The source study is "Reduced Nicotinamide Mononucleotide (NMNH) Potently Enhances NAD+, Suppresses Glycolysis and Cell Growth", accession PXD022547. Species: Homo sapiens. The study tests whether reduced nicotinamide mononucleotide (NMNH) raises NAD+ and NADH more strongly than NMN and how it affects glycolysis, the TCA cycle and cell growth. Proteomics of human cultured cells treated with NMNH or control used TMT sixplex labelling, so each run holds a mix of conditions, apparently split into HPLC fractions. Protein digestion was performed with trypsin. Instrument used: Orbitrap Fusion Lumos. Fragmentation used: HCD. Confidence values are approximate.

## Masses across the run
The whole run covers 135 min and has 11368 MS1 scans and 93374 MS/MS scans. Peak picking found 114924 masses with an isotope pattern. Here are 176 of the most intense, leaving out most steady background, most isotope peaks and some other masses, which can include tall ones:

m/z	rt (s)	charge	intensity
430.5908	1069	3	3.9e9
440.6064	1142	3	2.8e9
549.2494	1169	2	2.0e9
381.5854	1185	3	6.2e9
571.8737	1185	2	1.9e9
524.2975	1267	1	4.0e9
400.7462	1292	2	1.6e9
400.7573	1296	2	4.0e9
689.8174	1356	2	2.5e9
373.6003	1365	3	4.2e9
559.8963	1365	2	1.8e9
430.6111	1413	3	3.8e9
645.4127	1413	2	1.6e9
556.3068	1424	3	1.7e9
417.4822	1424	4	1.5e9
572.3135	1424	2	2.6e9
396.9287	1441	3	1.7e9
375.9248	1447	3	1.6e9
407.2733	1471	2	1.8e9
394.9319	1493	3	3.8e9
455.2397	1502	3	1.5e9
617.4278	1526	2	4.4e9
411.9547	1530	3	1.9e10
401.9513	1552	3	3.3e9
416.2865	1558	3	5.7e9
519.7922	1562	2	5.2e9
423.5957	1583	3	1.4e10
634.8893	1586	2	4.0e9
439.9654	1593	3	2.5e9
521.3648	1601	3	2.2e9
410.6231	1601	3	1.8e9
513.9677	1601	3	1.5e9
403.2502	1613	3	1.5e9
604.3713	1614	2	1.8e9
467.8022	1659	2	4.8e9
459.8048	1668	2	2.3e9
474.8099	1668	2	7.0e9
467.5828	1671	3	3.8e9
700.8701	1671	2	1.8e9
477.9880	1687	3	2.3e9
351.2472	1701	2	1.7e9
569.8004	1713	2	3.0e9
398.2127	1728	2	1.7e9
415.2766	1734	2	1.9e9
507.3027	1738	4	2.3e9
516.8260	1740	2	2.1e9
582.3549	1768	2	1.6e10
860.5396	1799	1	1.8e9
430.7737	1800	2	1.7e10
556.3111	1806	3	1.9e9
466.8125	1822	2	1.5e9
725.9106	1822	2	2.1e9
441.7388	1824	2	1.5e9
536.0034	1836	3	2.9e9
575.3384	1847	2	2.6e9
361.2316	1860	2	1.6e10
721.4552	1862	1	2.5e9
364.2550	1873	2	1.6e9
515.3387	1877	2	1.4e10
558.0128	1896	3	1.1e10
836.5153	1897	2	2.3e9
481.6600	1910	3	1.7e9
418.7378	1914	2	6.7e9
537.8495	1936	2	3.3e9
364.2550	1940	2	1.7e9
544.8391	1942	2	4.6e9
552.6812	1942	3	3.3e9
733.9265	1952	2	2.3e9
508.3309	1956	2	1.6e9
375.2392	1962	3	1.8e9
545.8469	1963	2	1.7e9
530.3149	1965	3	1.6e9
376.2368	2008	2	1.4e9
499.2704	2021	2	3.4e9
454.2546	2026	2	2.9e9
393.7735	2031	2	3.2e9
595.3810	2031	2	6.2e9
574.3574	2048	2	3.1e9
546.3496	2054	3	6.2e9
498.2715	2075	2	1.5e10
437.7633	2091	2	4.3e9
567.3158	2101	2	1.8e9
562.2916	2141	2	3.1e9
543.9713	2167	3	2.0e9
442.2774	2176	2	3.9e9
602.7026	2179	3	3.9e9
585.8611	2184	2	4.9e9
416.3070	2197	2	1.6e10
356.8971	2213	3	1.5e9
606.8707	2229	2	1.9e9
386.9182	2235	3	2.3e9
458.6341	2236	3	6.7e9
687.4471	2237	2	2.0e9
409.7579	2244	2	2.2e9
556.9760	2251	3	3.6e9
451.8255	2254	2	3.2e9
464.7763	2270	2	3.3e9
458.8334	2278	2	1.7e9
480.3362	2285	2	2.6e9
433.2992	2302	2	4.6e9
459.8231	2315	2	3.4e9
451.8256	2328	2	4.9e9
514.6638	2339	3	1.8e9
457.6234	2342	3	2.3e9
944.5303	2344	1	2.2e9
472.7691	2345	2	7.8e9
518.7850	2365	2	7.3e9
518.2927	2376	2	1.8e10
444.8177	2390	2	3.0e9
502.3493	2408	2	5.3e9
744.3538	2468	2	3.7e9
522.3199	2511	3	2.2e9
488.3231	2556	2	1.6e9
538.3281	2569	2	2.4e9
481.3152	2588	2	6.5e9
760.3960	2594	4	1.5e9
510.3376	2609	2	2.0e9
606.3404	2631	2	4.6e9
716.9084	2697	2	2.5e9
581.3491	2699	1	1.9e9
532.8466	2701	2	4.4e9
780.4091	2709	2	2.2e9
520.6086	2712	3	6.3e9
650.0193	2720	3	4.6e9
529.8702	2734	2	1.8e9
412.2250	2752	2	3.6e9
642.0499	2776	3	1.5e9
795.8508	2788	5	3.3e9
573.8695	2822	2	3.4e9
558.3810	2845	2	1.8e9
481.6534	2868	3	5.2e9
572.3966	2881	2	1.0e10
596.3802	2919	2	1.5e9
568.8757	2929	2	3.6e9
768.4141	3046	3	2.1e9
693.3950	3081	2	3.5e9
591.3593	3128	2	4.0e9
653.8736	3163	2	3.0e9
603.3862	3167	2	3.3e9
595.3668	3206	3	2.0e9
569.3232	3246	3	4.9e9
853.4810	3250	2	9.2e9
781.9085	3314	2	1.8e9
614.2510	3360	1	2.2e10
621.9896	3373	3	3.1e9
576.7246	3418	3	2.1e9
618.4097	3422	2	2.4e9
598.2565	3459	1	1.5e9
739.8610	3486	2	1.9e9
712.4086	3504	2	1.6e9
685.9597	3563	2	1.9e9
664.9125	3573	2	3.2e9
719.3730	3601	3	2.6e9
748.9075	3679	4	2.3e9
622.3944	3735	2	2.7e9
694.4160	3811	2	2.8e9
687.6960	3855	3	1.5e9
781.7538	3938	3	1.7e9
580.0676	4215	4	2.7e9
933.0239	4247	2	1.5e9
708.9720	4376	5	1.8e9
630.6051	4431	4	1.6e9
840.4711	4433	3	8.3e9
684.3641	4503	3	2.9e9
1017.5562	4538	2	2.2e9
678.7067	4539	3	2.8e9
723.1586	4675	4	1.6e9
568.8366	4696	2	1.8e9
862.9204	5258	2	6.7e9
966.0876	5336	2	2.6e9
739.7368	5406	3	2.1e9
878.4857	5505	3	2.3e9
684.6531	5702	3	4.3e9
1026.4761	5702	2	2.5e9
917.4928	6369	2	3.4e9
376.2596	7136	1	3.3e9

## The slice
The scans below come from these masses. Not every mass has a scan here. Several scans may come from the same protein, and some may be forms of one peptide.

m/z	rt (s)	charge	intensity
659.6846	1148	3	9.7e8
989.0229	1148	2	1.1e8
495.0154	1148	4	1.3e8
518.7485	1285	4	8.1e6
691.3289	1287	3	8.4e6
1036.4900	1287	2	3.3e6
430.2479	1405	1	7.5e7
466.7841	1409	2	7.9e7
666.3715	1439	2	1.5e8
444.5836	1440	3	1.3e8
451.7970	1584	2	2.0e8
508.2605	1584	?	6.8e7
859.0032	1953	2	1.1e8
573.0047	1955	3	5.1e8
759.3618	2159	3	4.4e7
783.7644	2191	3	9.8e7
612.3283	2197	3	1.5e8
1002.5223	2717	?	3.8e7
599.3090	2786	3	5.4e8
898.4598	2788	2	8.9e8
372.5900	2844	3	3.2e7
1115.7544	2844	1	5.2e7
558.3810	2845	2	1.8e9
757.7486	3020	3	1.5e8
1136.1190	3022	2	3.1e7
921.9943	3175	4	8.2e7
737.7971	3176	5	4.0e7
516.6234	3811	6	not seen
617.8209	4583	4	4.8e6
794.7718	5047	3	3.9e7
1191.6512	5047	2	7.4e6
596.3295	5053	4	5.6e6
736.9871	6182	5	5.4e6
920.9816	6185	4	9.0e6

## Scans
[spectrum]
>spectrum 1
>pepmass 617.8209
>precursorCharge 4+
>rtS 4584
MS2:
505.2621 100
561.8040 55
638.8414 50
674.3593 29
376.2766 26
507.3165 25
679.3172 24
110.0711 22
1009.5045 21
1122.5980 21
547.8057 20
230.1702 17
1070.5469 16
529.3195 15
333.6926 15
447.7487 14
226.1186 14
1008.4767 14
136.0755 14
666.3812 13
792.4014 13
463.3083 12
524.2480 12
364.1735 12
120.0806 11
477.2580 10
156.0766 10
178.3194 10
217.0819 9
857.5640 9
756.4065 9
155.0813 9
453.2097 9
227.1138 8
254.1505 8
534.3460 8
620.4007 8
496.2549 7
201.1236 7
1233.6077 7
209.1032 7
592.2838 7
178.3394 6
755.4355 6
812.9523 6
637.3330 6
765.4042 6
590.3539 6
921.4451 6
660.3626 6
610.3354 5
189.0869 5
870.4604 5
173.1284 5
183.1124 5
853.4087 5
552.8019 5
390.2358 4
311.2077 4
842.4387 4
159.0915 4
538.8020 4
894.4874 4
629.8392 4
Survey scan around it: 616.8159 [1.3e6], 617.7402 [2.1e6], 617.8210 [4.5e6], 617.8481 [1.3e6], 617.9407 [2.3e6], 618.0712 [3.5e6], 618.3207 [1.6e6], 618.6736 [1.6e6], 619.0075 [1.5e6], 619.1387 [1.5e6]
Peaks accounted for:
- y1, 156.08
- y2, 227.11
- y3, 364.17
- y4, 477.26
- y5, 592.28
- y6, 679.32
- y7, 792.40
- y8, 921.45
- y9, 1008.48
- b3, 529.32
- b4, 666.38
- b4(2+), 333.69
- b5(2+), 390.24
- b6, 894.49
- b6(2+), 447.75
- b7(2+), 505.26
- b8, 1122.60
- b8(2+), 561.80
- b9(2+), 610.34
- b10(2+), 638.84
- b11(2+), 674.36
- y2-18, 209.10
- b7-18(2+), 496.25
- b8-18(2+), 552.80
- b10-18(2+), 629.84
- int PG, 155.08
- int LS-28, 173.13
- int LS-18, 183.11
- int SE-28, 189.09
- int LS, 201.12
- int SE, 217.08
- int PGA, 226.12
- int SDLH, 453.21
- imm(H), 110.07
- whole tag, 230.17
Sequence: [+229.1629]-AVEHLDDLPGALSELSDLHAH
Certainty: 99%
Protein: Hemoglobin subunit alpha (HBA, P01966, Bos taurus) (or a close relative), a common contaminant

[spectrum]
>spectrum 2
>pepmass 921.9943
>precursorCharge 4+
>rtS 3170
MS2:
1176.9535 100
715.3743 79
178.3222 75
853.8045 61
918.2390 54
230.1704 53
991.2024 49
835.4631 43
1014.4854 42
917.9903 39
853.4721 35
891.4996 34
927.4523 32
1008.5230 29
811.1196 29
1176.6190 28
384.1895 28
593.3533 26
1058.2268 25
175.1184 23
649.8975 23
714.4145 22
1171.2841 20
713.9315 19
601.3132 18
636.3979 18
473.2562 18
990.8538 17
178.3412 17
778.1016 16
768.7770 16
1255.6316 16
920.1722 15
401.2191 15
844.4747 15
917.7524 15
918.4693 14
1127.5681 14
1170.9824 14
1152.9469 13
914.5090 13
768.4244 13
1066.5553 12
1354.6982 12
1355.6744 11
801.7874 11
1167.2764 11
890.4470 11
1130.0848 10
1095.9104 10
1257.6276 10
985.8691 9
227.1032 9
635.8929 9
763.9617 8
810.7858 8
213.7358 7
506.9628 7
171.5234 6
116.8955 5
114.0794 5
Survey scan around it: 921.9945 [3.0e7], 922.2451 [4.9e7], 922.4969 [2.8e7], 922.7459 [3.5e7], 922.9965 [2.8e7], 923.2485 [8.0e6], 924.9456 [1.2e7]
Peaks accounted for:
- y1, 175.12
- y3, 401.22
- y7, 715.37
- y9, 927.45
- y10, 1014.49
- y11, 1127.57
- y12, 1255.63
- y13, 1354.70
- y17(2+), 1008.52
- y23(3+), 991.20
- b3, 473.26
- b4, 601.31
- b7(2+), 593.35
- b8(2+), 649.90
- b9(2+), 713.93
- b11(2+), 835.46
- b16(3+), 810.79
- b17(3+), 853.47
- b19(3+), 920.17
- y3-17, 384.19
- parent-17(4+), 917.75
- int PE, 227.10
- whole tag, 230.17
- b17(3+) 13C, 853.80
Sequence: [+229.1629]-GGEQINK[+229.1629]IQQDSGC[+57.0215]K[+229.1629]VQISPDSGGLPER
Certainty: 99%
Protein: Far upstream element-binding protein 2 (KHSRP, Q92945)

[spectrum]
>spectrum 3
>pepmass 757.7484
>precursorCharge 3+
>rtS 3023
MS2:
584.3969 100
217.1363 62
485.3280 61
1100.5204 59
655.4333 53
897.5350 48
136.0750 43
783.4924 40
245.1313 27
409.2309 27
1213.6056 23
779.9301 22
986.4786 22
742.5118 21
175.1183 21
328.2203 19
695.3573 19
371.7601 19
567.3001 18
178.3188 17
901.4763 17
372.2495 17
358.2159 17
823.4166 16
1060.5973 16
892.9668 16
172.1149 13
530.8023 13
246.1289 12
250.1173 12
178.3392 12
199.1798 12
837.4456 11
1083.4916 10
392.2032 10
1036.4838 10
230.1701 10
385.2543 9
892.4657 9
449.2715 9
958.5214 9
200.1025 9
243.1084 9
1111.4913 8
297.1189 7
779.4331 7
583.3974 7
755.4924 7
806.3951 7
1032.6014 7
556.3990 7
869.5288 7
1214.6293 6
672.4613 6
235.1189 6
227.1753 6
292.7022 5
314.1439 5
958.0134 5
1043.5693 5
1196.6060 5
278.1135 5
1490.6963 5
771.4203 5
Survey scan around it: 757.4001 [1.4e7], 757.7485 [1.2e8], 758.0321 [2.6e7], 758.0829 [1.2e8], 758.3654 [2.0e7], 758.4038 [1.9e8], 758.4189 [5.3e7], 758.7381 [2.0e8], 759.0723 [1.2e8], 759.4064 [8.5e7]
Peaks accounted for:
- y1, 175.12
- y3, 385.25
- y4, 742.51
- y4(2+), 371.76
- y12(2+), 779.43
- b2, 245.13
- b3, 358.22
- y14-17(2+), 892.47
- a2, 217.14
- whole tag, 230.17
- y14-17(2+) 13C, 892.97
Sequence: MILIQDGSQNTNVDK[+229.1629]PLR
Certainty: 95%
Protein: Far upstream element-binding protein 2 (KHSRP, Q92945)

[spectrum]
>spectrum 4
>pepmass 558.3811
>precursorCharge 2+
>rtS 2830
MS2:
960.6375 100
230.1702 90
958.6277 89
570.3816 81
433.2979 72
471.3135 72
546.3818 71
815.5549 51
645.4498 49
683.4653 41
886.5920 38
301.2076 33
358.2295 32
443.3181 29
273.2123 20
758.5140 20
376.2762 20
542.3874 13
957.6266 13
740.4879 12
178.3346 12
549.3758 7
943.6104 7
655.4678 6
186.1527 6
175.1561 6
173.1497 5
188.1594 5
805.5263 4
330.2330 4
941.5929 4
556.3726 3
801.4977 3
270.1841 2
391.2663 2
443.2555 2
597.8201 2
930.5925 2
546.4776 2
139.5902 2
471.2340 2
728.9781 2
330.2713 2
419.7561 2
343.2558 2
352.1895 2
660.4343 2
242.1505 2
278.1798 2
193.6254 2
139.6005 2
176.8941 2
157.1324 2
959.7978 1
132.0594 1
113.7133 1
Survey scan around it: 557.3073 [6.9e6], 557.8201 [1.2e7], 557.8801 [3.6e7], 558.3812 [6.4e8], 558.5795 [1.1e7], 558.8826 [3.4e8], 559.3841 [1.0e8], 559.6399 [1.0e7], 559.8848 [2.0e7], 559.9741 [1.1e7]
Peaks accounted for:
- y1, 376.28
- y2, 433.30
- y3, 546.38
- y4, 645.45
- y6, 815.55
- b1, 301.21
- b2, 358.23
- b3, 471.31
- b4, 570.38
- b5, 683.47
- b6, 740.49
- a1, 273.21
- a2, 330.23
- a3, 443.32
- a4, 542.39
- a5, 655.47
- parent-18(2+), 549.38
- int GLV, 270.18
- whole tag, 230.17
Sequence: [+229.1629]-AGLVIGK[+229.1629]
Certainty: 99%
Protein: Far upstream element-binding protein 2 (KHSRP, Q92945) (or a close relative)

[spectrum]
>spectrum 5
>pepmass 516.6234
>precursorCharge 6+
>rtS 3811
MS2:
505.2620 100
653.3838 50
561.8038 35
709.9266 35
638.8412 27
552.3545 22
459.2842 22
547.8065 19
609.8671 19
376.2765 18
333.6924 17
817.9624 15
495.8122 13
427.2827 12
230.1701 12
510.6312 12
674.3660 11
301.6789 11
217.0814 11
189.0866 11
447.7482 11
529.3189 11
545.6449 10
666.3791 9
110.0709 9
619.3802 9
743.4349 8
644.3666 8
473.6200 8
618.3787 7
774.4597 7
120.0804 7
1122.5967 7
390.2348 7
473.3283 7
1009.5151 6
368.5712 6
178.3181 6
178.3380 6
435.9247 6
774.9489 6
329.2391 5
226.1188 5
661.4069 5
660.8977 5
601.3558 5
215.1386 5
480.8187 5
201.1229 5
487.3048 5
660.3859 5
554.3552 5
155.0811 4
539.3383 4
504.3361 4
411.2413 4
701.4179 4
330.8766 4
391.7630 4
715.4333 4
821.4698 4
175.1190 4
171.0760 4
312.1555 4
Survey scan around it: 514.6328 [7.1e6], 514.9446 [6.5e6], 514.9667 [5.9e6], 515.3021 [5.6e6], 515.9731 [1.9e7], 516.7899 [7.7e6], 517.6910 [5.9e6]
Compared with scan 1, this peptide measures about 626.44 Da heavier. Shared peaks include scan 1's b4(2+), b5(2+), b6(2+), b7(2+), b8, b8(2+), b10(2+) and b11(2+).
Peaks accounted for:
- y1, 175.12
- y4(2+), 391.76
- y5(2+), 427.28
- y6(2+), 495.81
- y6(3+), 330.88
- y7(2+), 552.35
- y7(3+), 368.57
- y8(2+), 609.87
- y9(2+), 653.38
- y9(3+), 435.92
- y10(2+), 709.93
- y10(3+), 473.62
- y12(2+), 817.96
- y12(3+), 545.64
- b3, 529.32
- b4, 666.38
- b4(2+), 333.69
- b5(2+), 390.23
- b6(2+), 447.75
- b7, 1009.52
- b7(2+), 505.26
- b8, 1122.60
- b8(2+), 561.80
- b10(2+), 638.84
- b11(2+), 674.37
- y8-17(2+), 601.36
- y10-17(2+), 701.42
- int PG, 155.08
- int SE-28, 189.09
- int LS, 201.12
- int SE, 217.08
- int PGA, 226.12
- imm(H), 110.07
- whole tag, 230.17
Sequence: [+229.1629]-AVEHLDDLPGALSELSDLHAHK[+229.1629]LR
Certainty: 99%
Protein: Hemoglobin subunit alpha (HBA, P01966, Bos taurus) (or a close relative), a common contaminant

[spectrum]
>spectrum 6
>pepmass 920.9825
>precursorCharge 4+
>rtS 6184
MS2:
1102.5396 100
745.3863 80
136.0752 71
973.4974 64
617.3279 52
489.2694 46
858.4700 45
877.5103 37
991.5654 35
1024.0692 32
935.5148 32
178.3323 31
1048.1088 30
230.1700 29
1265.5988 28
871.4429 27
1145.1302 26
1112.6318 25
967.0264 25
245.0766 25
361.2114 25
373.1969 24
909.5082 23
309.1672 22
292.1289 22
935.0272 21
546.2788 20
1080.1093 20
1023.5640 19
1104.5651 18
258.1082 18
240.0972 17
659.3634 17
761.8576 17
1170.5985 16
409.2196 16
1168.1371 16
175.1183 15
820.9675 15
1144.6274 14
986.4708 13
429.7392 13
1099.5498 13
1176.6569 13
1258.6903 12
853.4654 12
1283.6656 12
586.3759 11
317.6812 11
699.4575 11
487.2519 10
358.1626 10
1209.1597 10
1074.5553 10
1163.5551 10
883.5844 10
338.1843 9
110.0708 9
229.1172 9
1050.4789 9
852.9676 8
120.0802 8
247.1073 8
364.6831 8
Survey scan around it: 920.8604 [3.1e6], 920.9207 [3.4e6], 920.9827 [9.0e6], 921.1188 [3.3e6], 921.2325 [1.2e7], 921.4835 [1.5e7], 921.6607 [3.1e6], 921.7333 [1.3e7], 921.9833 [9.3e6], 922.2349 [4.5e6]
Peaks accounted for:
- y1, 175.12
- y2, 338.18
- y3, 409.22
- y4, 546.28
- y5, 659.36
- y8, 1050.48
- y9, 1163.56
- y12(2+), 852.97
- y13(2+), 909.51
- y14(2+), 967.03
- y15(2+), 1023.56
- y16(2+), 1080.11
- y17(2+), 1144.63
- b1, 361.21
- b2, 489.27
- b3, 617.33
- b4, 745.39
- b5, 858.47
- b6, 973.50
- b7, 1102.54
- b8, 1265.60
- y7-64, 871.44
- y8-64, 986.47
- y9-64, 1099.55
- y12-64(2+), 820.97
- y13-64(2+), 877.51
- y14-64(2+), 935.03
- y15-64(2+), 991.57
- y16-64(2+), 1048.11
- y17-64(2+), 1112.63
- int LD, 229.12
- int QE-18, 240.10
- int DE, 245.08
- int QE, 258.11
- int YQ, 292.13
- int LDE, 358.16
- int DIK[+229.1629], 586.38
- int LDIK[+229.1629], 699.46
- imm(H), 110.07
- imm(Y), 136.08
- whole tag, 230.17
- y12(2+) 13C, 853.47
- y15(2+) 13C, 1024.07
- y17(2+) 13C, 1145.13
Sequence: [+229.1629]-MQQQLDEYQELLDIK[+229.1629]LALDM[+15.9949]EIHAYR
Certainty: 99%
Protein: Prelamin-A/C (LMNA, P02545)

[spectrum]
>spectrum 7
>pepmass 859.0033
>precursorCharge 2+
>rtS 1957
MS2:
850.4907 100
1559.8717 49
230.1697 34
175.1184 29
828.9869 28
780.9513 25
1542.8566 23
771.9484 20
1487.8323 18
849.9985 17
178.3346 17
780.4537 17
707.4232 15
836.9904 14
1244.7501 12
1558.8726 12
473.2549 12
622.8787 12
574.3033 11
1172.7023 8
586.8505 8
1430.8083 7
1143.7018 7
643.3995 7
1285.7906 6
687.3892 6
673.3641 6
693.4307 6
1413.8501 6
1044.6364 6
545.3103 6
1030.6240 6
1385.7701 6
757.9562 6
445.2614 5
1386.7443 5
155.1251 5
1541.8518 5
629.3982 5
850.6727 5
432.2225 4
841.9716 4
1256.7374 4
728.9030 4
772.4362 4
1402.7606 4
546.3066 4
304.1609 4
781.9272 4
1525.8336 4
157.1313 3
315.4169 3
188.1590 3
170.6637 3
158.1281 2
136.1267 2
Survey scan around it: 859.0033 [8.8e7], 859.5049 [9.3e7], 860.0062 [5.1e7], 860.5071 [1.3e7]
Peaks accounted for:
- y1, 175.12
- y2, 304.16
- y3, 432.22
- y4, 545.31
- y5, 673.36
- y6, 1030.62
- y7, 1143.70
- y8, 1244.75
- y8(2+), 622.88
- y10, 1430.81
- b3, 473.25
- b4, 574.30
- b5, 687.39
- b6, 1044.64
- b7, 1172.70
- b7(2+), 586.85
- b8, 1285.79
- b8(2+), 643.40
- b9, 1413.85
- b9(2+), 707.42
- b10(2+), 771.95
- b10-17, 1525.83
- a3, 445.26
- a4, 546.31
- parent-18(2+), 850.00
- parent-17(2+), 850.49
- whole tag, 230.17
Sequence: [+229.1629]-GGETIK[+229.1629]QLQER
Certainty: 99%
Protein: Far upstream element-binding protein 2 (KHSRP, Q92945) (or a close relative)

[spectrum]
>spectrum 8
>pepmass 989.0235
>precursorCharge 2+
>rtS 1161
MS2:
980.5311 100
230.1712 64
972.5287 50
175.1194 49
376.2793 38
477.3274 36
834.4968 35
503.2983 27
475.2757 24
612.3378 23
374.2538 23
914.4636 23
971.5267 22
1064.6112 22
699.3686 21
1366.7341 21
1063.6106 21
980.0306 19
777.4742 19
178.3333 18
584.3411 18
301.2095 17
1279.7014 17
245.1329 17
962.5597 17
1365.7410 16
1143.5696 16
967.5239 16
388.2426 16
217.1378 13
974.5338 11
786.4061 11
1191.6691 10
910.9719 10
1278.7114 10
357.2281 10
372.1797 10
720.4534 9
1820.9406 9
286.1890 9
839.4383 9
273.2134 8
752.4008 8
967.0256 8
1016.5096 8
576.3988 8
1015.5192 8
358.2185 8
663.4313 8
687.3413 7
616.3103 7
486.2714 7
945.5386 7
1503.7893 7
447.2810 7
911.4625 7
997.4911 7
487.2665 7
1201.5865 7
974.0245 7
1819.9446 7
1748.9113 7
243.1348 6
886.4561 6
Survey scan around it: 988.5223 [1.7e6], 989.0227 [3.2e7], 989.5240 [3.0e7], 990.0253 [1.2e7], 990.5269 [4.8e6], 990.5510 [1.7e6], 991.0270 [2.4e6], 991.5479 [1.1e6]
Peaks accounted for:
- y1, 376.28
- y2, 477.33
- y3, 576.40
- y4, 663.43
- y5, 720.45
- y6, 777.47
- y7, 834.50
- y8, 962.56
- y9, 1063.61
- y10, 1191.67
- y11, 1278.71
- y12, 1365.74
- b1, 301.21
- b2, 388.24
- b3, 475.28
- b4, 612.34
- b5, 699.37
- b6, 786.41
- b7, 914.46
- b8, 1015.52
- b9, 1143.57
- y8-17, 945.54
- b8-18, 997.49
- a1, 273.21
- a3, 447.28
- a4, 584.34
- parent-18(2+), 980.03
- parent-17(2+), 980.53
- whole tag, 230.17
- y9 13C, 1064.61
- y12 13C, 1366.73
Sequence: [+229.1629]-ASSHSSQTQGGGSVTK[+229.1629]
Certainty: 99%
Protein: Prelamin-A/C (LMNA, P02545)

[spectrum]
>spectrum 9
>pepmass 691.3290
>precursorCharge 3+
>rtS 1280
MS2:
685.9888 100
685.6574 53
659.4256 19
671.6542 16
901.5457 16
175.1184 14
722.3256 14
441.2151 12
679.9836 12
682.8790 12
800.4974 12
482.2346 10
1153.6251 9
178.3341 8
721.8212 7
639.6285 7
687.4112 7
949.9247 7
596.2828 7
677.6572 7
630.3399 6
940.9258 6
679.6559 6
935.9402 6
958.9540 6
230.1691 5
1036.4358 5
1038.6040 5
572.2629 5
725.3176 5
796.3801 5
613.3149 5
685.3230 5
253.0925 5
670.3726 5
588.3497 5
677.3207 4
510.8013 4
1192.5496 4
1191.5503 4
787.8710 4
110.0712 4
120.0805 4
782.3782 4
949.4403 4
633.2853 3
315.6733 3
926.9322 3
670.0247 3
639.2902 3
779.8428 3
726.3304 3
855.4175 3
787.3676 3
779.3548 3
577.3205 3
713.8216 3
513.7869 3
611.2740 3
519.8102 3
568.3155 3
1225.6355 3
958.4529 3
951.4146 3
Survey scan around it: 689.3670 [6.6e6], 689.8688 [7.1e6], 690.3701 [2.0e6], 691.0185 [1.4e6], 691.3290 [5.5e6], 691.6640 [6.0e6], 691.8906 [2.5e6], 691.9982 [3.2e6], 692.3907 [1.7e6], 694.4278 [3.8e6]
Peaks accounted for:
- y1, 175.12
- y4, 482.23
- y5, 611.27
- y6, 725.32
- y7(2+), 441.22
- y13(2+), 721.82
- b3, 630.34
- b3(2+), 315.67
- b9, 1191.55
- b9(2+), 596.28
- b15(2+), 949.44
- y9-17, 1036.44
- b3-17, 613.31
- b6-17, 855.42
- b12-17(2+), 787.37
- b15-17(2+), 940.93
- parent-18(3+), 685.32
- parent-17(3+), 685.66
- imm(F), 120.08
- whole tag, 230.17
- parent-17(3+) 13C, 685.99
- b12-17(2+) 13C, 787.87
- b9 13C, 1192.55
Sequence: [+229.1629]-ERDQGGFGDRNEYGSR
Certainty: 90%
Protein: Far upstream element-binding protein 2 (KHSRP, Q92945)

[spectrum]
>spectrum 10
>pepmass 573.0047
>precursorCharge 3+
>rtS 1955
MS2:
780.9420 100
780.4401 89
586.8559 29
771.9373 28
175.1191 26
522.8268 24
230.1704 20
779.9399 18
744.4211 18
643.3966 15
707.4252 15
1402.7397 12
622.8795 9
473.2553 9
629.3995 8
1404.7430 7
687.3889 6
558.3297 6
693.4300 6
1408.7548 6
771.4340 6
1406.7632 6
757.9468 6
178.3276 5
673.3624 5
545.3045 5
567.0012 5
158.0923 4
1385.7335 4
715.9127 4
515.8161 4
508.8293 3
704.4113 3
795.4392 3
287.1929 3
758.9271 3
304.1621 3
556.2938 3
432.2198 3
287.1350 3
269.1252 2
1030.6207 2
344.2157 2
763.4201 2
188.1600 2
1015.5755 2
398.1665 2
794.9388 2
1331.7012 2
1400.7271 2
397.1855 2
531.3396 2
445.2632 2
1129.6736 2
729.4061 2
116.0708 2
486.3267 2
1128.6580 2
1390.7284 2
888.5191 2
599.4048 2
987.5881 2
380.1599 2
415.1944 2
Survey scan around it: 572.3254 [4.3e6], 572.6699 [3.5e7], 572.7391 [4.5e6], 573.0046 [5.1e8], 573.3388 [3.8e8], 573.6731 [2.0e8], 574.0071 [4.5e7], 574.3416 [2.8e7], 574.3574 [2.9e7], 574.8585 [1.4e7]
The same neutral mass as scan 7, at another charge and at about the same time. Recurring here: that scan's b9(2+), y1, y2, y3, y4, y5, y6 and y8(2+).
Peaks accounted for:
- y1, 175.12
- y2, 304.16
- y3, 432.22
- y4, 545.30
- y5, 673.36
- y6, 1030.62
- y6(2+), 515.82
- y8(2+), 622.88
- y10(2+), 715.91
- b1, 287.19
- b2, 344.22
- b3, 473.26
- b5, 687.39
- b6(2+), 522.83
- b7(2+), 586.86
- b8(2+), 643.40
- b9(2+), 707.43
- y1-17, 158.09
- y2-17, 287.14
- y3-17, 415.19
- b4-18, 556.29
- a3, 445.26
- parent-18(3+), 567.00
- int IK[+229.1629]Q, 599.40
- whole tag, 230.17
Sequence: [+229.1629]-GGETIK[+229.1629]QLQER
Certainty: 99%
Protein: Far upstream element-binding protein 2 (KHSRP, Q92945) (or a close relative)

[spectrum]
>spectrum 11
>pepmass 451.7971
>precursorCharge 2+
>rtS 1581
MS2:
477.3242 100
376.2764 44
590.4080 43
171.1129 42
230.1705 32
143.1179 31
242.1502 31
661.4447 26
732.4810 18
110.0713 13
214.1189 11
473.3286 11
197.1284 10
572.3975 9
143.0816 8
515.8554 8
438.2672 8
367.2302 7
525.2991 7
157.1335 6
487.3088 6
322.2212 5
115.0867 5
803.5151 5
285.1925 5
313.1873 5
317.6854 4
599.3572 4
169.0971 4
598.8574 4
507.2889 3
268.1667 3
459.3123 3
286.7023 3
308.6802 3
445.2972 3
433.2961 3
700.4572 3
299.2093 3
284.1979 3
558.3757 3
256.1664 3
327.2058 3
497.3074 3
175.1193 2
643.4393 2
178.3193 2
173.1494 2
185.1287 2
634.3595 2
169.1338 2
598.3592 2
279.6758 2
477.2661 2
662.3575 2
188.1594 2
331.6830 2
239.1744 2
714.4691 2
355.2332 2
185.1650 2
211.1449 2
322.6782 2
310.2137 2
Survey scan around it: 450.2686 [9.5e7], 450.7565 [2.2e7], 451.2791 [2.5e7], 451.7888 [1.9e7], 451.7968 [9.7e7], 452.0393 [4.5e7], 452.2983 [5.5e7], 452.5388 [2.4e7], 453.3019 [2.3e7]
Peaks accounted for:
- y1, 376.28
- y2, 477.32
- y3, 590.41
- y4, 661.44
- y5, 732.48
- y6, 803.52
- b2, 171.11
- b3, 242.15
- b4, 313.19
- y2-18, 459.31
- y3-18, 572.40
- y4-18, 643.44
- y4-18(2+), 322.22
- y5-18, 714.47
- a2, 143.12
- a4, 285.19
- int AA-28, 115.09
- int AA, 143.08
- int AL-28, 157.13
- int AL, 185.13
- int AAA, 214.12
- int AAL, 256.17
- int AAAL, 327.21
- whole tag, 230.17
Sequence: VAAALTK[+229.1629]
Certainty: 85%
Competing matches: VAAAITK[+229.1629] (prob. 15%)
Protein: Hemoglobin subunit alpha (HBA, P01966, Bos taurus) (or a close relative), a common contaminant

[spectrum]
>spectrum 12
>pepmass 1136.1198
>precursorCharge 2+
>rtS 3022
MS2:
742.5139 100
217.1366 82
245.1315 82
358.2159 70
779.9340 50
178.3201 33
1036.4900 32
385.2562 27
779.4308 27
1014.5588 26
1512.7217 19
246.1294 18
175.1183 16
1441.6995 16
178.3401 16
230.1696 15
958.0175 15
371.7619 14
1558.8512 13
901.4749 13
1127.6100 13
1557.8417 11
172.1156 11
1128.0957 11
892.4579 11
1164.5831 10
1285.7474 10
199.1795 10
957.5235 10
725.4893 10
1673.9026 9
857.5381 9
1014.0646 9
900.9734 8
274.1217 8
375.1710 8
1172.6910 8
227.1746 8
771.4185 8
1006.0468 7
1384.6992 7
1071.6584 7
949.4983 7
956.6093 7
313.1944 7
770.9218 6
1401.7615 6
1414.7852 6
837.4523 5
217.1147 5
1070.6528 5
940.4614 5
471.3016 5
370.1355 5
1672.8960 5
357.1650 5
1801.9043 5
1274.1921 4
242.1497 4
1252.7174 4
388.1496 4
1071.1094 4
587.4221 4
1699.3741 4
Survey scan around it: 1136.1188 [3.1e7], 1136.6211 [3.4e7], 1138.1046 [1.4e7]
The same neutral mass as scan 3, in a different charge state and at about the same time. The peaks in common include scan 3's b2, b3, y1, y3, y4 and y12(2+).
Peaks accounted for:
- y1, 175.12
- y3, 385.26
- y4, 742.51
- y5, 857.54
- y6, 956.61
- y7, 1070.65
- y9, 1285.75
- y12, 1557.84
- y12(2+), 779.43
- y13, 1672.90
- y14(2+), 900.97
- y15(2+), 957.52
- y16(2+), 1014.06
- b2, 245.13
- b3, 358.22
- b4, 471.30
- b7, 771.42
- y4-17, 725.49
- y12-17(2+), 770.92
- y14-17(2+), 892.46
- b14-17, 1512.72
- a2, 217.14
- parent-17(2+), 1127.61
- int IL-28, 199.18
- int IL, 227.17
- int IQ, 242.15
- int QDGS, 388.15
- whole tag, 230.17
- y12(2+) 13C, 779.93
- y14(2+) 13C, 901.47
- y15(2+) 13C, 958.02
- y7 13C, 1071.66
- y12 13C, 1558.85
- y13 13C, 1673.90
Sequence: MILIQDGSQNTNVDK[+229.1629]PLR
Certainty: 99%
Protein: Far upstream element-binding protein 2 (KHSRP, Q92945)

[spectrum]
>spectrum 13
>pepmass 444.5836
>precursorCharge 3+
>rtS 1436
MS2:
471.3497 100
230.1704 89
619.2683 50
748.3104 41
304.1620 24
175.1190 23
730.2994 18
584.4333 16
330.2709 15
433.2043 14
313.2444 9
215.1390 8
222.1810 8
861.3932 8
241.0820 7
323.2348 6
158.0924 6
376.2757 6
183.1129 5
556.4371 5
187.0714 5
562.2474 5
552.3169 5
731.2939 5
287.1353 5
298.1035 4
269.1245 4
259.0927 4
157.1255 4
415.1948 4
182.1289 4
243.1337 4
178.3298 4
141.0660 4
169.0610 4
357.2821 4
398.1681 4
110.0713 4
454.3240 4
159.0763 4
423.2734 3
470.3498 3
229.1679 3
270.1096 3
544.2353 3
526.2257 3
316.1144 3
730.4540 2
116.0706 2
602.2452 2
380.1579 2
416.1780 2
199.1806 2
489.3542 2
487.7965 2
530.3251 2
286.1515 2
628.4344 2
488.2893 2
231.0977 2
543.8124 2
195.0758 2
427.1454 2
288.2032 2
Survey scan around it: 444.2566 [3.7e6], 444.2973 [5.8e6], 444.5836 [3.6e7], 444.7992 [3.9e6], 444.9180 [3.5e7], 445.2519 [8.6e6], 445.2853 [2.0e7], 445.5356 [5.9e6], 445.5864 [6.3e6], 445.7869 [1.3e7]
Peaks accounted for:
- y1, 175.12
- y2, 304.16
- y3, 433.20
- y4, 562.25
- y5, 619.27
- y6, 748.31
- y7, 861.39
- b2, 471.35
- b3, 584.43
- y1-17, 158.09
- y2-18, 286.15
- y2-17, 287.14
- y3-18, 415.19
- y3-17, 416.18
- y4-18, 544.24
- y5-17, 602.25
- y6-18, 730.30
- b2-17, 454.32
- a1, 330.27
- a3, 556.44
- int EG-28, 159.08
- int EG-18, 169.06
- int EG, 187.07
- int LE-28, 215.14
- int EE-28, 231.10
- int EE-18, 241.08
- int LE, 243.13
- int EE, 259.09
- int EGE-18, 298.10
- int EGE, 316.11
- whole tag, 230.17
Sequence: K[+229.1629]LLEGEEER
Certainty: 90%
Competing matches: [+229.1629]-KLLEGEEER (prob. 10%)
Protein: Prelamin-A/C (LMNA, P02545) (or a close relative)

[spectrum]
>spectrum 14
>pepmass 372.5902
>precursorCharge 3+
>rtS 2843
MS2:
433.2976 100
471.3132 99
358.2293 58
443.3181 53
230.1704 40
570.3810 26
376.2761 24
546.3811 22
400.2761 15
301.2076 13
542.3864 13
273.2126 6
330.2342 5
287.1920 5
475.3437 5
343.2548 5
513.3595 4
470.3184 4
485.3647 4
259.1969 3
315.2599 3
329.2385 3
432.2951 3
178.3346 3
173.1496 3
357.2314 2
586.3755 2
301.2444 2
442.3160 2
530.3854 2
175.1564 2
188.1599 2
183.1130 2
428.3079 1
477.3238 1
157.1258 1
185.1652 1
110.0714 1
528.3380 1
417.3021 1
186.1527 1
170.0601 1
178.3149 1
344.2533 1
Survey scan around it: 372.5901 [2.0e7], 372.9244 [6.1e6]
The same neutral mass as scan 4, in a different charge state and at about the same time. The peaks in common include scan 4's b1, b2, b3, b4, y1, y2 and y3.
Peaks accounted for:
- y1, 376.28
- y2, 433.30
- y3, 546.38
- b1, 301.21
- b2, 358.23
- b3, 471.31
- b4, 570.38
- a1, 273.21
- a2, 330.23
- a3, 443.32
- a4, 542.39
- whole tag, 230.17
Sequence: [+229.1629]-AGLVIGK[+229.1629]
Certainty: 95%
Protein: Far upstream element-binding protein 2 (KHSRP, Q92945) (or a close relative)

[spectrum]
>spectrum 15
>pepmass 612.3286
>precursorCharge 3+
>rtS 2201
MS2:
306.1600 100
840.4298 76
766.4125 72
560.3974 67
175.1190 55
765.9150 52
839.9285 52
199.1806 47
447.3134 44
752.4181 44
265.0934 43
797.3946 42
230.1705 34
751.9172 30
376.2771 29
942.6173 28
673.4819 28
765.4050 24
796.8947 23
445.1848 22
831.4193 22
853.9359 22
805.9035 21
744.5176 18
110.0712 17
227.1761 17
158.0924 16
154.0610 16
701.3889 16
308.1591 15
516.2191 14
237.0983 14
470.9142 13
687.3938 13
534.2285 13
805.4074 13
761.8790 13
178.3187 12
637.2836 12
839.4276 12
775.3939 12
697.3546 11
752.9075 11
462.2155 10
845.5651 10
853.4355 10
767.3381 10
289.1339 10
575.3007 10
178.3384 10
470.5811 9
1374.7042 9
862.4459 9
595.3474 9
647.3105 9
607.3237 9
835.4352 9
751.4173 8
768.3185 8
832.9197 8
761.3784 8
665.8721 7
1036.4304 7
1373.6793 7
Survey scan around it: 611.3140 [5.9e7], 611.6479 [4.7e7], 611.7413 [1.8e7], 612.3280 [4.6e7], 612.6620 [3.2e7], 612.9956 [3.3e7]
Peaks accounted for:
- y1, 175.12
- y2, 306.16
- y5, 637.28
- b2, 227.18
- y1-17, 158.09
- y2-17, 289.13
- a2, 199.18
- whole tag, 230.17
Sequence: LLAEK[+229.1629]EREMAEMR
Certainty: 60%
Protein: Prelamin-A/C (LMNA, P02545), if the peptide is right

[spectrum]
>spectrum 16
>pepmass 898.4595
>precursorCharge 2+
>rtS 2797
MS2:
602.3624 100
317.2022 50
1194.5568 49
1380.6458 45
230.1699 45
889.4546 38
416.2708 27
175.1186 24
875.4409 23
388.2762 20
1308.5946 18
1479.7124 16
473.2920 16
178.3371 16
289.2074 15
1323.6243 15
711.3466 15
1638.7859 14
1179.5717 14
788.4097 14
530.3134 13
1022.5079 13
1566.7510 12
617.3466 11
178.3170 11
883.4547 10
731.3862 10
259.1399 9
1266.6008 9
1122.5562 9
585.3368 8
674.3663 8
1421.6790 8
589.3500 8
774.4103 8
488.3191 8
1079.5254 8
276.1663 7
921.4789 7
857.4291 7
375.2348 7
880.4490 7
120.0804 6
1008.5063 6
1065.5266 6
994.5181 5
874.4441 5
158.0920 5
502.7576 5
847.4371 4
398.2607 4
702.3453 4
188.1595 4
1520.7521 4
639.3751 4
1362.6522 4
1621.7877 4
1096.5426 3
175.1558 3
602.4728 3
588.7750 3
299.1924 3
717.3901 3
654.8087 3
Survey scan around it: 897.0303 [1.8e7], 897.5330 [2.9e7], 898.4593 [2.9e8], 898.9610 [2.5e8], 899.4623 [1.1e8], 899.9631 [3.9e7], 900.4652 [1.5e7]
Peaks accounted for:
- y1, 175.12
- y2, 276.17
- y3, 375.23
- y4, 488.32
- y5, 602.36
- y6, 717.39
- y7, 774.41
- y8, 921.48
- y9, 1008.51
- y10, 1065.53
- y11, 1122.56
- y12, 1179.57
- y13, 1266.60
- y14, 1323.62
- y15, 1380.65
- y16, 1479.71
- b1, 317.20
- b2, 416.27
- b3, 473.29
- b4, 530.31
- b5, 617.35
- b6, 674.37
- b7, 731.39
- b8, 788.41
- b9, 875.44
- b10, 1022.51
- b11, 1079.53
- b12, 1194.56
- b13, 1308.59
- b14, 1421.68
- b15, 1520.75
- b16, 1621.79
- y1-17, 158.09
- y2-17, 259.14
- y5-17, 585.34
- y15-18, 1362.65
- b2-18, 398.26
- b9-18, 857.43
- a1, 289.21
- a2, 388.28
- a5, 589.35
- a10, 994.52
- parent-18(2+), 889.45
- imm(F), 120.08
- whole tag, 230.17
Sequence: [+229.1629]-SVGGSGGGSFGDNLVTR
Certainty: 99%
Protein: Prelamin-A/C (LMNA, P02545)

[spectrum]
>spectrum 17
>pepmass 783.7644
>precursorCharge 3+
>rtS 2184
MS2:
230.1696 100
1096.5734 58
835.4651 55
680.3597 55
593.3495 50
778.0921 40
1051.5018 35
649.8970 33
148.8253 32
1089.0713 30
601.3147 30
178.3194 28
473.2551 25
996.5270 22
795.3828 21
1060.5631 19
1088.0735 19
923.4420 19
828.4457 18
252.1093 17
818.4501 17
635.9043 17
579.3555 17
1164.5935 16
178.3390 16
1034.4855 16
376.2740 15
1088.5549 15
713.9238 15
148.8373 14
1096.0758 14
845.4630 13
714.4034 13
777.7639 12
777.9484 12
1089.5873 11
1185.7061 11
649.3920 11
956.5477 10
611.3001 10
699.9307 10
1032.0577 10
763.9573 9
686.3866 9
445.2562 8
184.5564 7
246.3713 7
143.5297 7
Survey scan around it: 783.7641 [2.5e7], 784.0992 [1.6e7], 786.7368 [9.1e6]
Compared with scan 2, the neutral mass is about 1335.68 Da lighter. Recurring here: that scan's b3, b4, b7(2+), b8(2+), b9(2+) and b11(2+).
Peaks accounted for:
- y1, 376.27
- y4, 680.36
- y5, 795.38
- y6, 923.44
- y7, 1051.50
- y8, 1164.59
- y10(2+), 818.45
- y14(2+), 1032.06
- b3, 473.26
- b4, 601.31
- b5, 714.40
- b6, 828.45
- b7, 1185.71
- b7(2+), 593.35
- b8(2+), 649.90
- b9(2+), 713.92
- b10(2+), 777.95
- b11(2+), 835.47
- y7-17, 1034.49
- a3, 445.26
- parent-18(3+), 777.76
- parent-17(3+), 778.09
- whole tag, 230.17
Sequence: [+229.1629]-GGEQINK[+229.1629]IQQDSGC[+57.0215]K[+229.1629]
Certainty: 99%
Protein: Far upstream element-binding protein 2 (KHSRP, Q92945)

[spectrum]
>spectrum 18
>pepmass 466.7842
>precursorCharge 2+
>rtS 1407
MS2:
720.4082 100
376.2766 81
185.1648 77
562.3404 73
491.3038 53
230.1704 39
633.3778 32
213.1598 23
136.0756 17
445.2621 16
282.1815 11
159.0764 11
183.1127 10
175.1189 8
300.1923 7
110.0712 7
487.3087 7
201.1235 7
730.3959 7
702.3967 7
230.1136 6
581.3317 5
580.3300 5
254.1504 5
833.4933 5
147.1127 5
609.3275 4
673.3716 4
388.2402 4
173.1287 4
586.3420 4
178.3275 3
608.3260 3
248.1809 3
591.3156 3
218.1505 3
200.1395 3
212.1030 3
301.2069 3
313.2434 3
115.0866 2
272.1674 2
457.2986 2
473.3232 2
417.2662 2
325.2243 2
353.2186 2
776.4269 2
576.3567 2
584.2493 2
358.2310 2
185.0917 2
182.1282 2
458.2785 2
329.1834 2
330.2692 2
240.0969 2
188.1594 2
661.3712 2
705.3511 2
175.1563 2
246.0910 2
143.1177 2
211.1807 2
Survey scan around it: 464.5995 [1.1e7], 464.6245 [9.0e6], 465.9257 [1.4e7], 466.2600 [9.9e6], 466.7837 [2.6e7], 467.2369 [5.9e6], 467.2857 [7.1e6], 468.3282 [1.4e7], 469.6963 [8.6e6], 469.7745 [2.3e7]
Peaks accounted for:
- y1, 376.28
- y2, 491.30
- y3, 562.34
- y4, 633.38
- y5, 720.41
- y6, 833.49
- b2, 213.16
- b3, 300.19
- y5-18, 702.40
- b3-18, 282.18
- b4-18, 353.22
- a2, 185.16
- int SA, 159.08
- int LS-28, 173.13
- int LS-18, 183.11
- int LS, 201.12
- int SAA-18, 212.10
- int SAA, 230.11
- whole tag, 230.17
Sequence: VLSAADK[+229.1629]
Certainty: 99%
Protein: Hemoglobin subunit alpha (HBA, P01966, Bos taurus) (or a close relative), a common contaminant

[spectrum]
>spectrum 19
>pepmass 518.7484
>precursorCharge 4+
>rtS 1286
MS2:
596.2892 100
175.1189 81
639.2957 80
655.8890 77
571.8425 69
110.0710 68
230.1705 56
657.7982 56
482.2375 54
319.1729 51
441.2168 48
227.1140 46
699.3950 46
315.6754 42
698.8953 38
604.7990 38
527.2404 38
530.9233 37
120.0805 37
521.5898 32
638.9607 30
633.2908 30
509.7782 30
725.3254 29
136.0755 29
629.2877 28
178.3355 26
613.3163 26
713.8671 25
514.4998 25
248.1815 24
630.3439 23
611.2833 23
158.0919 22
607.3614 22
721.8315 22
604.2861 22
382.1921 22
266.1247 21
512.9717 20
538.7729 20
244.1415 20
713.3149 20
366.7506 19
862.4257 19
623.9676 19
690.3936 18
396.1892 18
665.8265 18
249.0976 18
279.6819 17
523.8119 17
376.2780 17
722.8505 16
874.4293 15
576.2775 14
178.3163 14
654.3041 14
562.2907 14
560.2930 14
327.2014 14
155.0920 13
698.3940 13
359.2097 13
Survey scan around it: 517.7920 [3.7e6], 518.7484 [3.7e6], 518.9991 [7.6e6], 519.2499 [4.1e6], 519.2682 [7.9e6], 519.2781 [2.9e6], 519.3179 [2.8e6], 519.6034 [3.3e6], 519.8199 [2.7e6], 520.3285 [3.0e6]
The same neutral mass as scan 9, at another charge and at about the same time. Shared peaks include that scan's b3(2+), b9(2+), y1, y4, y5, y6, y7(2+) and y13(2+).
Peaks accounted for:
- y1, 175.12
- y3, 319.17
- y4, 482.24
- y5, 611.28
- y6, 725.33
- y7(2+), 441.22
- y9(2+), 527.24
- y11(2+), 629.29
- y12(2+), 657.80
- y13(2+), 721.83
- b1, 359.21
- b3, 630.34
- b3(2+), 315.68
- b8(2+), 538.77
- b9(2+), 596.29
- b12(3+), 530.92
- b14(3+), 604.29
- b15(3+), 633.29
- y1-17, 158.09
- y2-18, 244.14
- y13-17(2+), 713.31
- b3-17, 613.32
- b10-17(2+), 665.83
- b11-17(2+), 722.85
- parent-17(4+), 514.50
- imm(F), 120.08
- imm(Y), 136.08
- whole tag, 230.17
Sequence: [+229.1629]-ERDQGGFGDRNEYGSR
Certainty: 99%
Protein: Far upstream element-binding protein 2 (KHSRP, Q92945)

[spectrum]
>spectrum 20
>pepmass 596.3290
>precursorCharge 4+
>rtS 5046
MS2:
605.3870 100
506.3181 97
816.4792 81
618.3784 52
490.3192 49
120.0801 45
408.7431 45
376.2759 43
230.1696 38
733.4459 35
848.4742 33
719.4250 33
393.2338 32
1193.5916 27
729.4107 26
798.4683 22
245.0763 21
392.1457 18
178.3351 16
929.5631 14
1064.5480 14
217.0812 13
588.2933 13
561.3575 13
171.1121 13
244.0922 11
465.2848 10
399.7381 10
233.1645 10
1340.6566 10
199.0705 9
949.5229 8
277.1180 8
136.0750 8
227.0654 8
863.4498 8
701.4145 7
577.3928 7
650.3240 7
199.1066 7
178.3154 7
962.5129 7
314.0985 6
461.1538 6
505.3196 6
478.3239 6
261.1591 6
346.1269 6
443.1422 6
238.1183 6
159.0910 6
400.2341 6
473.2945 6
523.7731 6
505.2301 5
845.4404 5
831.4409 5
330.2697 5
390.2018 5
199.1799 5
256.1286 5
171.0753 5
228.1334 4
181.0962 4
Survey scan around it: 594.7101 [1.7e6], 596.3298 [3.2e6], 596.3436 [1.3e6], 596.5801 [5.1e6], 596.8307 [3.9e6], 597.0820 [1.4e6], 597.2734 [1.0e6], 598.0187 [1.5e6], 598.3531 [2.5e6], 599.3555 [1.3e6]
Peaks accounted for:
- y1, 376.28
- y2, 490.32
- y3, 561.36
- y4, 618.38
- y5, 719.43
- y6, 816.48
- y6(2+), 408.74
- y7, 929.56
- y7(2+), 465.28
- b1, 393.23
- b2, 506.32
- b3, 605.39
- b4, 733.45
- b5, 848.47
- b6, 949.52
- b7, 1064.55
- b8, 1193.59
- b9, 1340.66
- y2-17, 473.29
- y5-18, 701.41
- y6-18, 798.47
- y6-18(2+), 399.74
- y6-17(2+), 400.23
- b5-17, 831.44
- a2, 478.32
- a3, 577.39
- int PT-28, 171.11
- int PT-18, 181.10
- int DT-18, 199.07
- int PT, 199.11
- int DT, 217.08
- int DE-18, 227.07
- int VQ, 228.13
- int FI-28, 233.16
- int PTG-18, 238.12
- int QD, 244.09
- int DE, 245.08
- int PTG, 256.13
- int FI, 261.16
- int EF, 277.12
- int TDE, 346.13
- int EFI, 390.20
- int DEF, 392.15
- int DTDE, 461.15
- int DEFI, 505.23
- imm(F), 120.08
- imm(Y), 136.08
- whole tag, 230.17
Sequence: [+229.1629]-YLVQDTDEFILPTGANK[+229.1629]
Certainty: 99%
Protein: Mitochondrial import inner membrane translocase subunit Tim23 (TIMM23, O14925) (or a close relative)

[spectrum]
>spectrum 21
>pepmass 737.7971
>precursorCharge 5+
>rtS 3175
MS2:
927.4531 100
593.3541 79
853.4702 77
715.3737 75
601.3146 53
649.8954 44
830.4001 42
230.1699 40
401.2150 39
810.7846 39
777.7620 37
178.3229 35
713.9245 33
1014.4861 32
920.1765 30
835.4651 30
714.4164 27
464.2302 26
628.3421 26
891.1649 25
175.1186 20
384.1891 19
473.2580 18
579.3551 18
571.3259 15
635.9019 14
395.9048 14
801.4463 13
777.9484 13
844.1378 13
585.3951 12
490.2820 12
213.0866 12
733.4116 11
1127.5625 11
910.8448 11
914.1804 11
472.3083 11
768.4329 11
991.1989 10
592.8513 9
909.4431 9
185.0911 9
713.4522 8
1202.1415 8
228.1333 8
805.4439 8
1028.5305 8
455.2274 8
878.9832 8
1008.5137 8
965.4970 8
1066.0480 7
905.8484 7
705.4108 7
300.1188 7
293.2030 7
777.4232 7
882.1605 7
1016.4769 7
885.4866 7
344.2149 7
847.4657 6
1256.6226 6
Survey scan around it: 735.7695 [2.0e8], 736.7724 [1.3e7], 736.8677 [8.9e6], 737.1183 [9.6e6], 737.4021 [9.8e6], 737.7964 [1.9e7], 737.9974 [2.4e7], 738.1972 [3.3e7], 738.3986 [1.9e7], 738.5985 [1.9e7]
Same neutral mass as scan 2, in a different charge state and at about the same time. Shared peaks include scan 2's y1, y3, y7, y9, y10, y11, y17(2+) and y23(3+).
Peaks accounted for:
- y1, 175.12
- y3, 401.22
- y5, 571.33
- y6, 628.34
- y7, 715.37
- y8, 830.40
- y9, 927.45
- y9(2+), 464.23
- y10, 1014.49
- y11, 1127.56
- y17(2+), 1008.51
- y23(3+), 991.20
- b2, 344.21
- b3, 473.26
- b4, 601.31
- b7(2+), 593.35
- b8(2+), 649.90
- b9(2+), 713.92
- b10(2+), 777.95
- b11(2+), 835.47
- b12(2+), 878.98
- b15(3+), 777.76
- b16(3+), 810.78
- b17(3+), 853.47
- b18(3+), 891.16
- b19(3+), 920.18
- y3-17, 384.19
- y9-18, 909.44
- y9-18(2+), 455.23
- b9-17(2+), 705.41
- int SP, 185.09
- int PD, 213.09
- int IN, 228.13
- int SPD, 300.12
- int NK[+229.1629], 472.31
- int INK[+229.1629], 585.40
- int QINK[+229.1629], 713.45
- whole tag, 230.17
Sequence: [+229.1629]-GGEQINK[+229.1629]IQQDSGC[+57.0215]K[+229.1629]VQISPDSGGLPER
Certainty: 99%
Protein: Far upstream element-binding protein 2 (KHSRP, Q92945)

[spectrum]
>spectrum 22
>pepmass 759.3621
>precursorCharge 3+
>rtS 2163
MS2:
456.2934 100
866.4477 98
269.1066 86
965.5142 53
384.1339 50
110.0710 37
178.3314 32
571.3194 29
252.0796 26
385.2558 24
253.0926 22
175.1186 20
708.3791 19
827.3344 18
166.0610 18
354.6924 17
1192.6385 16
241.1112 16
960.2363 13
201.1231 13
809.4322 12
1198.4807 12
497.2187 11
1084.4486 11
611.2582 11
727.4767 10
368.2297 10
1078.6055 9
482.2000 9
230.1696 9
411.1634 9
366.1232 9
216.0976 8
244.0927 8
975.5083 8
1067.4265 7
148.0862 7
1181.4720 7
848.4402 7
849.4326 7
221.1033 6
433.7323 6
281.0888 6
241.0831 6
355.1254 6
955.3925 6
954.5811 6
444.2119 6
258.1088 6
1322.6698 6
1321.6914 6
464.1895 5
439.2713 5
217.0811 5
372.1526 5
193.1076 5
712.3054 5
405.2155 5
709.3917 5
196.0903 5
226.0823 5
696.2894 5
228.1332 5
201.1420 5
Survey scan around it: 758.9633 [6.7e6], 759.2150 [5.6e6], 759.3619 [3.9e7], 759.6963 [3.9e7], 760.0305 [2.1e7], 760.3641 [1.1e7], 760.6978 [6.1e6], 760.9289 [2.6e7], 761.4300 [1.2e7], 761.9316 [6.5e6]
Peaks accounted for: -
Sequence: no confident match

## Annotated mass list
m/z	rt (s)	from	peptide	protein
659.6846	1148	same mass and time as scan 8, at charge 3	[+229.1629]-ASSHSSQTQGGGSVTK[+229.1629]	LMNA
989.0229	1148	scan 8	[+229.1629]-ASSHSSQTQGGGSVTK[+229.1629]	LMNA
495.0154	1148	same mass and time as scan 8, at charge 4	[+229.1629]-ASSHSSQTQGGGSVTK[+229.1629]	LMNA
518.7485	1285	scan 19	[+229.1629]-ERDQGGFGDRNEYGSR	KHSRP
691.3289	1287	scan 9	[+229.1629]-ERDQGGFGDRNEYGSR	KHSRP
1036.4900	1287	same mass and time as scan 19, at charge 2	[+229.1629]-ERDQGGFGDRNEYGSR	KHSRP
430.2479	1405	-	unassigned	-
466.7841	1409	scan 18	VLSAADK[+229.1629]	HBA of Bos taurus (or a close relative), a contaminant
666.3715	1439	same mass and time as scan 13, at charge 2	K[+229.1629]LLEGEEER (site uncertain)	LMNA (or a close relative)
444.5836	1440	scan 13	K[+229.1629]LLEGEEER (site uncertain)	LMNA (or a close relative)
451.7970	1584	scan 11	VAAALTK[+229.1629]	HBA of Bos taurus (or a close relative), a contaminant
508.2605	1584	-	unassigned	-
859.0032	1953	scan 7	[+229.1629]-GGETIK[+229.1629]QLQER	KHSRP (or a close relative)
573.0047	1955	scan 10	[+229.1629]-GGETIK[+229.1629]QLQER	KHSRP (or a close relative)
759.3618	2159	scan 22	unassigned	-
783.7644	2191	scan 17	[+229.1629]-GGEQINK[+229.1629]IQQDSGC[+57.0215]K[+229.1629]	KHSRP
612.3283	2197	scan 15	LLAEK[+229.1629]EREMAEMR (uncertain)	LMNA, if the peptide is right
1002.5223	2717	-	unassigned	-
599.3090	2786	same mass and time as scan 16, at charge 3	[+229.1629]-SVGGSGGGSFGDNLVTR	LMNA
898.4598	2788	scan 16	[+229.1629]-SVGGSGGGSFGDNLVTR	LMNA
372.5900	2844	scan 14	[+229.1629]-AGLVIGK[+229.1629]	KHSRP (or a close relative)
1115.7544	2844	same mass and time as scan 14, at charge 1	[+229.1629]-AGLVIGK[+229.1629]	KHSRP (or a close relative)
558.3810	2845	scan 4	[+229.1629]-AGLVIGK[+229.1629]	KHSRP (or a close relative)
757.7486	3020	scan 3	MILIQDGSQNTNVDK[+229.1629]PLR	KHSRP
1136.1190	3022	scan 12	MILIQDGSQNTNVDK[+229.1629]PLR	KHSRP
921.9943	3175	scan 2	[+229.1629]-GGEQINK[+229.1629]IQQDSGC[+57.0215]K[+229.1629]VQISPDSGGLPER	KHSRP
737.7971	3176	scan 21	[+229.1629]-GGEQINK[+229.1629]IQQDSGC[+57.0215]K[+229.1629]VQISPDSGGLPER	KHSRP
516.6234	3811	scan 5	[+229.1629]-AVEHLDDLPGALSELSDLHAHK[+229.1629]LR	HBA of Bos taurus (or a close relative), a contaminant
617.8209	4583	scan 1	[+229.1629]-AVEHLDDLPGALSELSDLHAH	HBA of Bos taurus (or a close relative), a contaminant
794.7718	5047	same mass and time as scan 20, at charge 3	[+229.1629]-YLVQDTDEFILPTGANK[+229.1629]	TIMM23 (or a close relative)
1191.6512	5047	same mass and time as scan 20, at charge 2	[+229.1629]-YLVQDTDEFILPTGANK[+229.1629]	TIMM23 (or a close relative)
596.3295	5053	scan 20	[+229.1629]-YLVQDTDEFILPTGANK[+229.1629]	TIMM23 (or a close relative)
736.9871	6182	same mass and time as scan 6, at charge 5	[+229.1629]-MQQQLDEYQELLDIK[+229.1629]LALDM[+15.9949]EIHAYR	LMNA
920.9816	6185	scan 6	[+229.1629]-MQQQLDEYQELLDIK[+229.1629]LALDM[+15.9949]EIHAYR	LMNA

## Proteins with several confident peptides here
- Scans 1, 5, 11 and 18: 4 peptides of Hemoglobin subunit alpha (HBA, P01966, Bos taurus), a common contaminant. These scans cover residues 2-8 and 63-93 of its 142 residues.
- Scans 2, 3, 4, 7, 9, 10, 12, 14, 17, 19 and 21: 6 peptides of Far upstream element-binding protein 2 (KHSRP, Q92945). These scans cover residues 163-190, 245-262, 267-284 and 305-320 of its 711 residues. 2 of the peptides could also come from a close relative.
- Scans 6, 8, 13 and 16: 4 peptides of Prelamin-A/C (LMNA, P02545). These scans cover residues 352-386, 402-417 and 628-644 of its 664 residues. 1 of the peptides could also come from a close relative. Scan 15 may belong here too.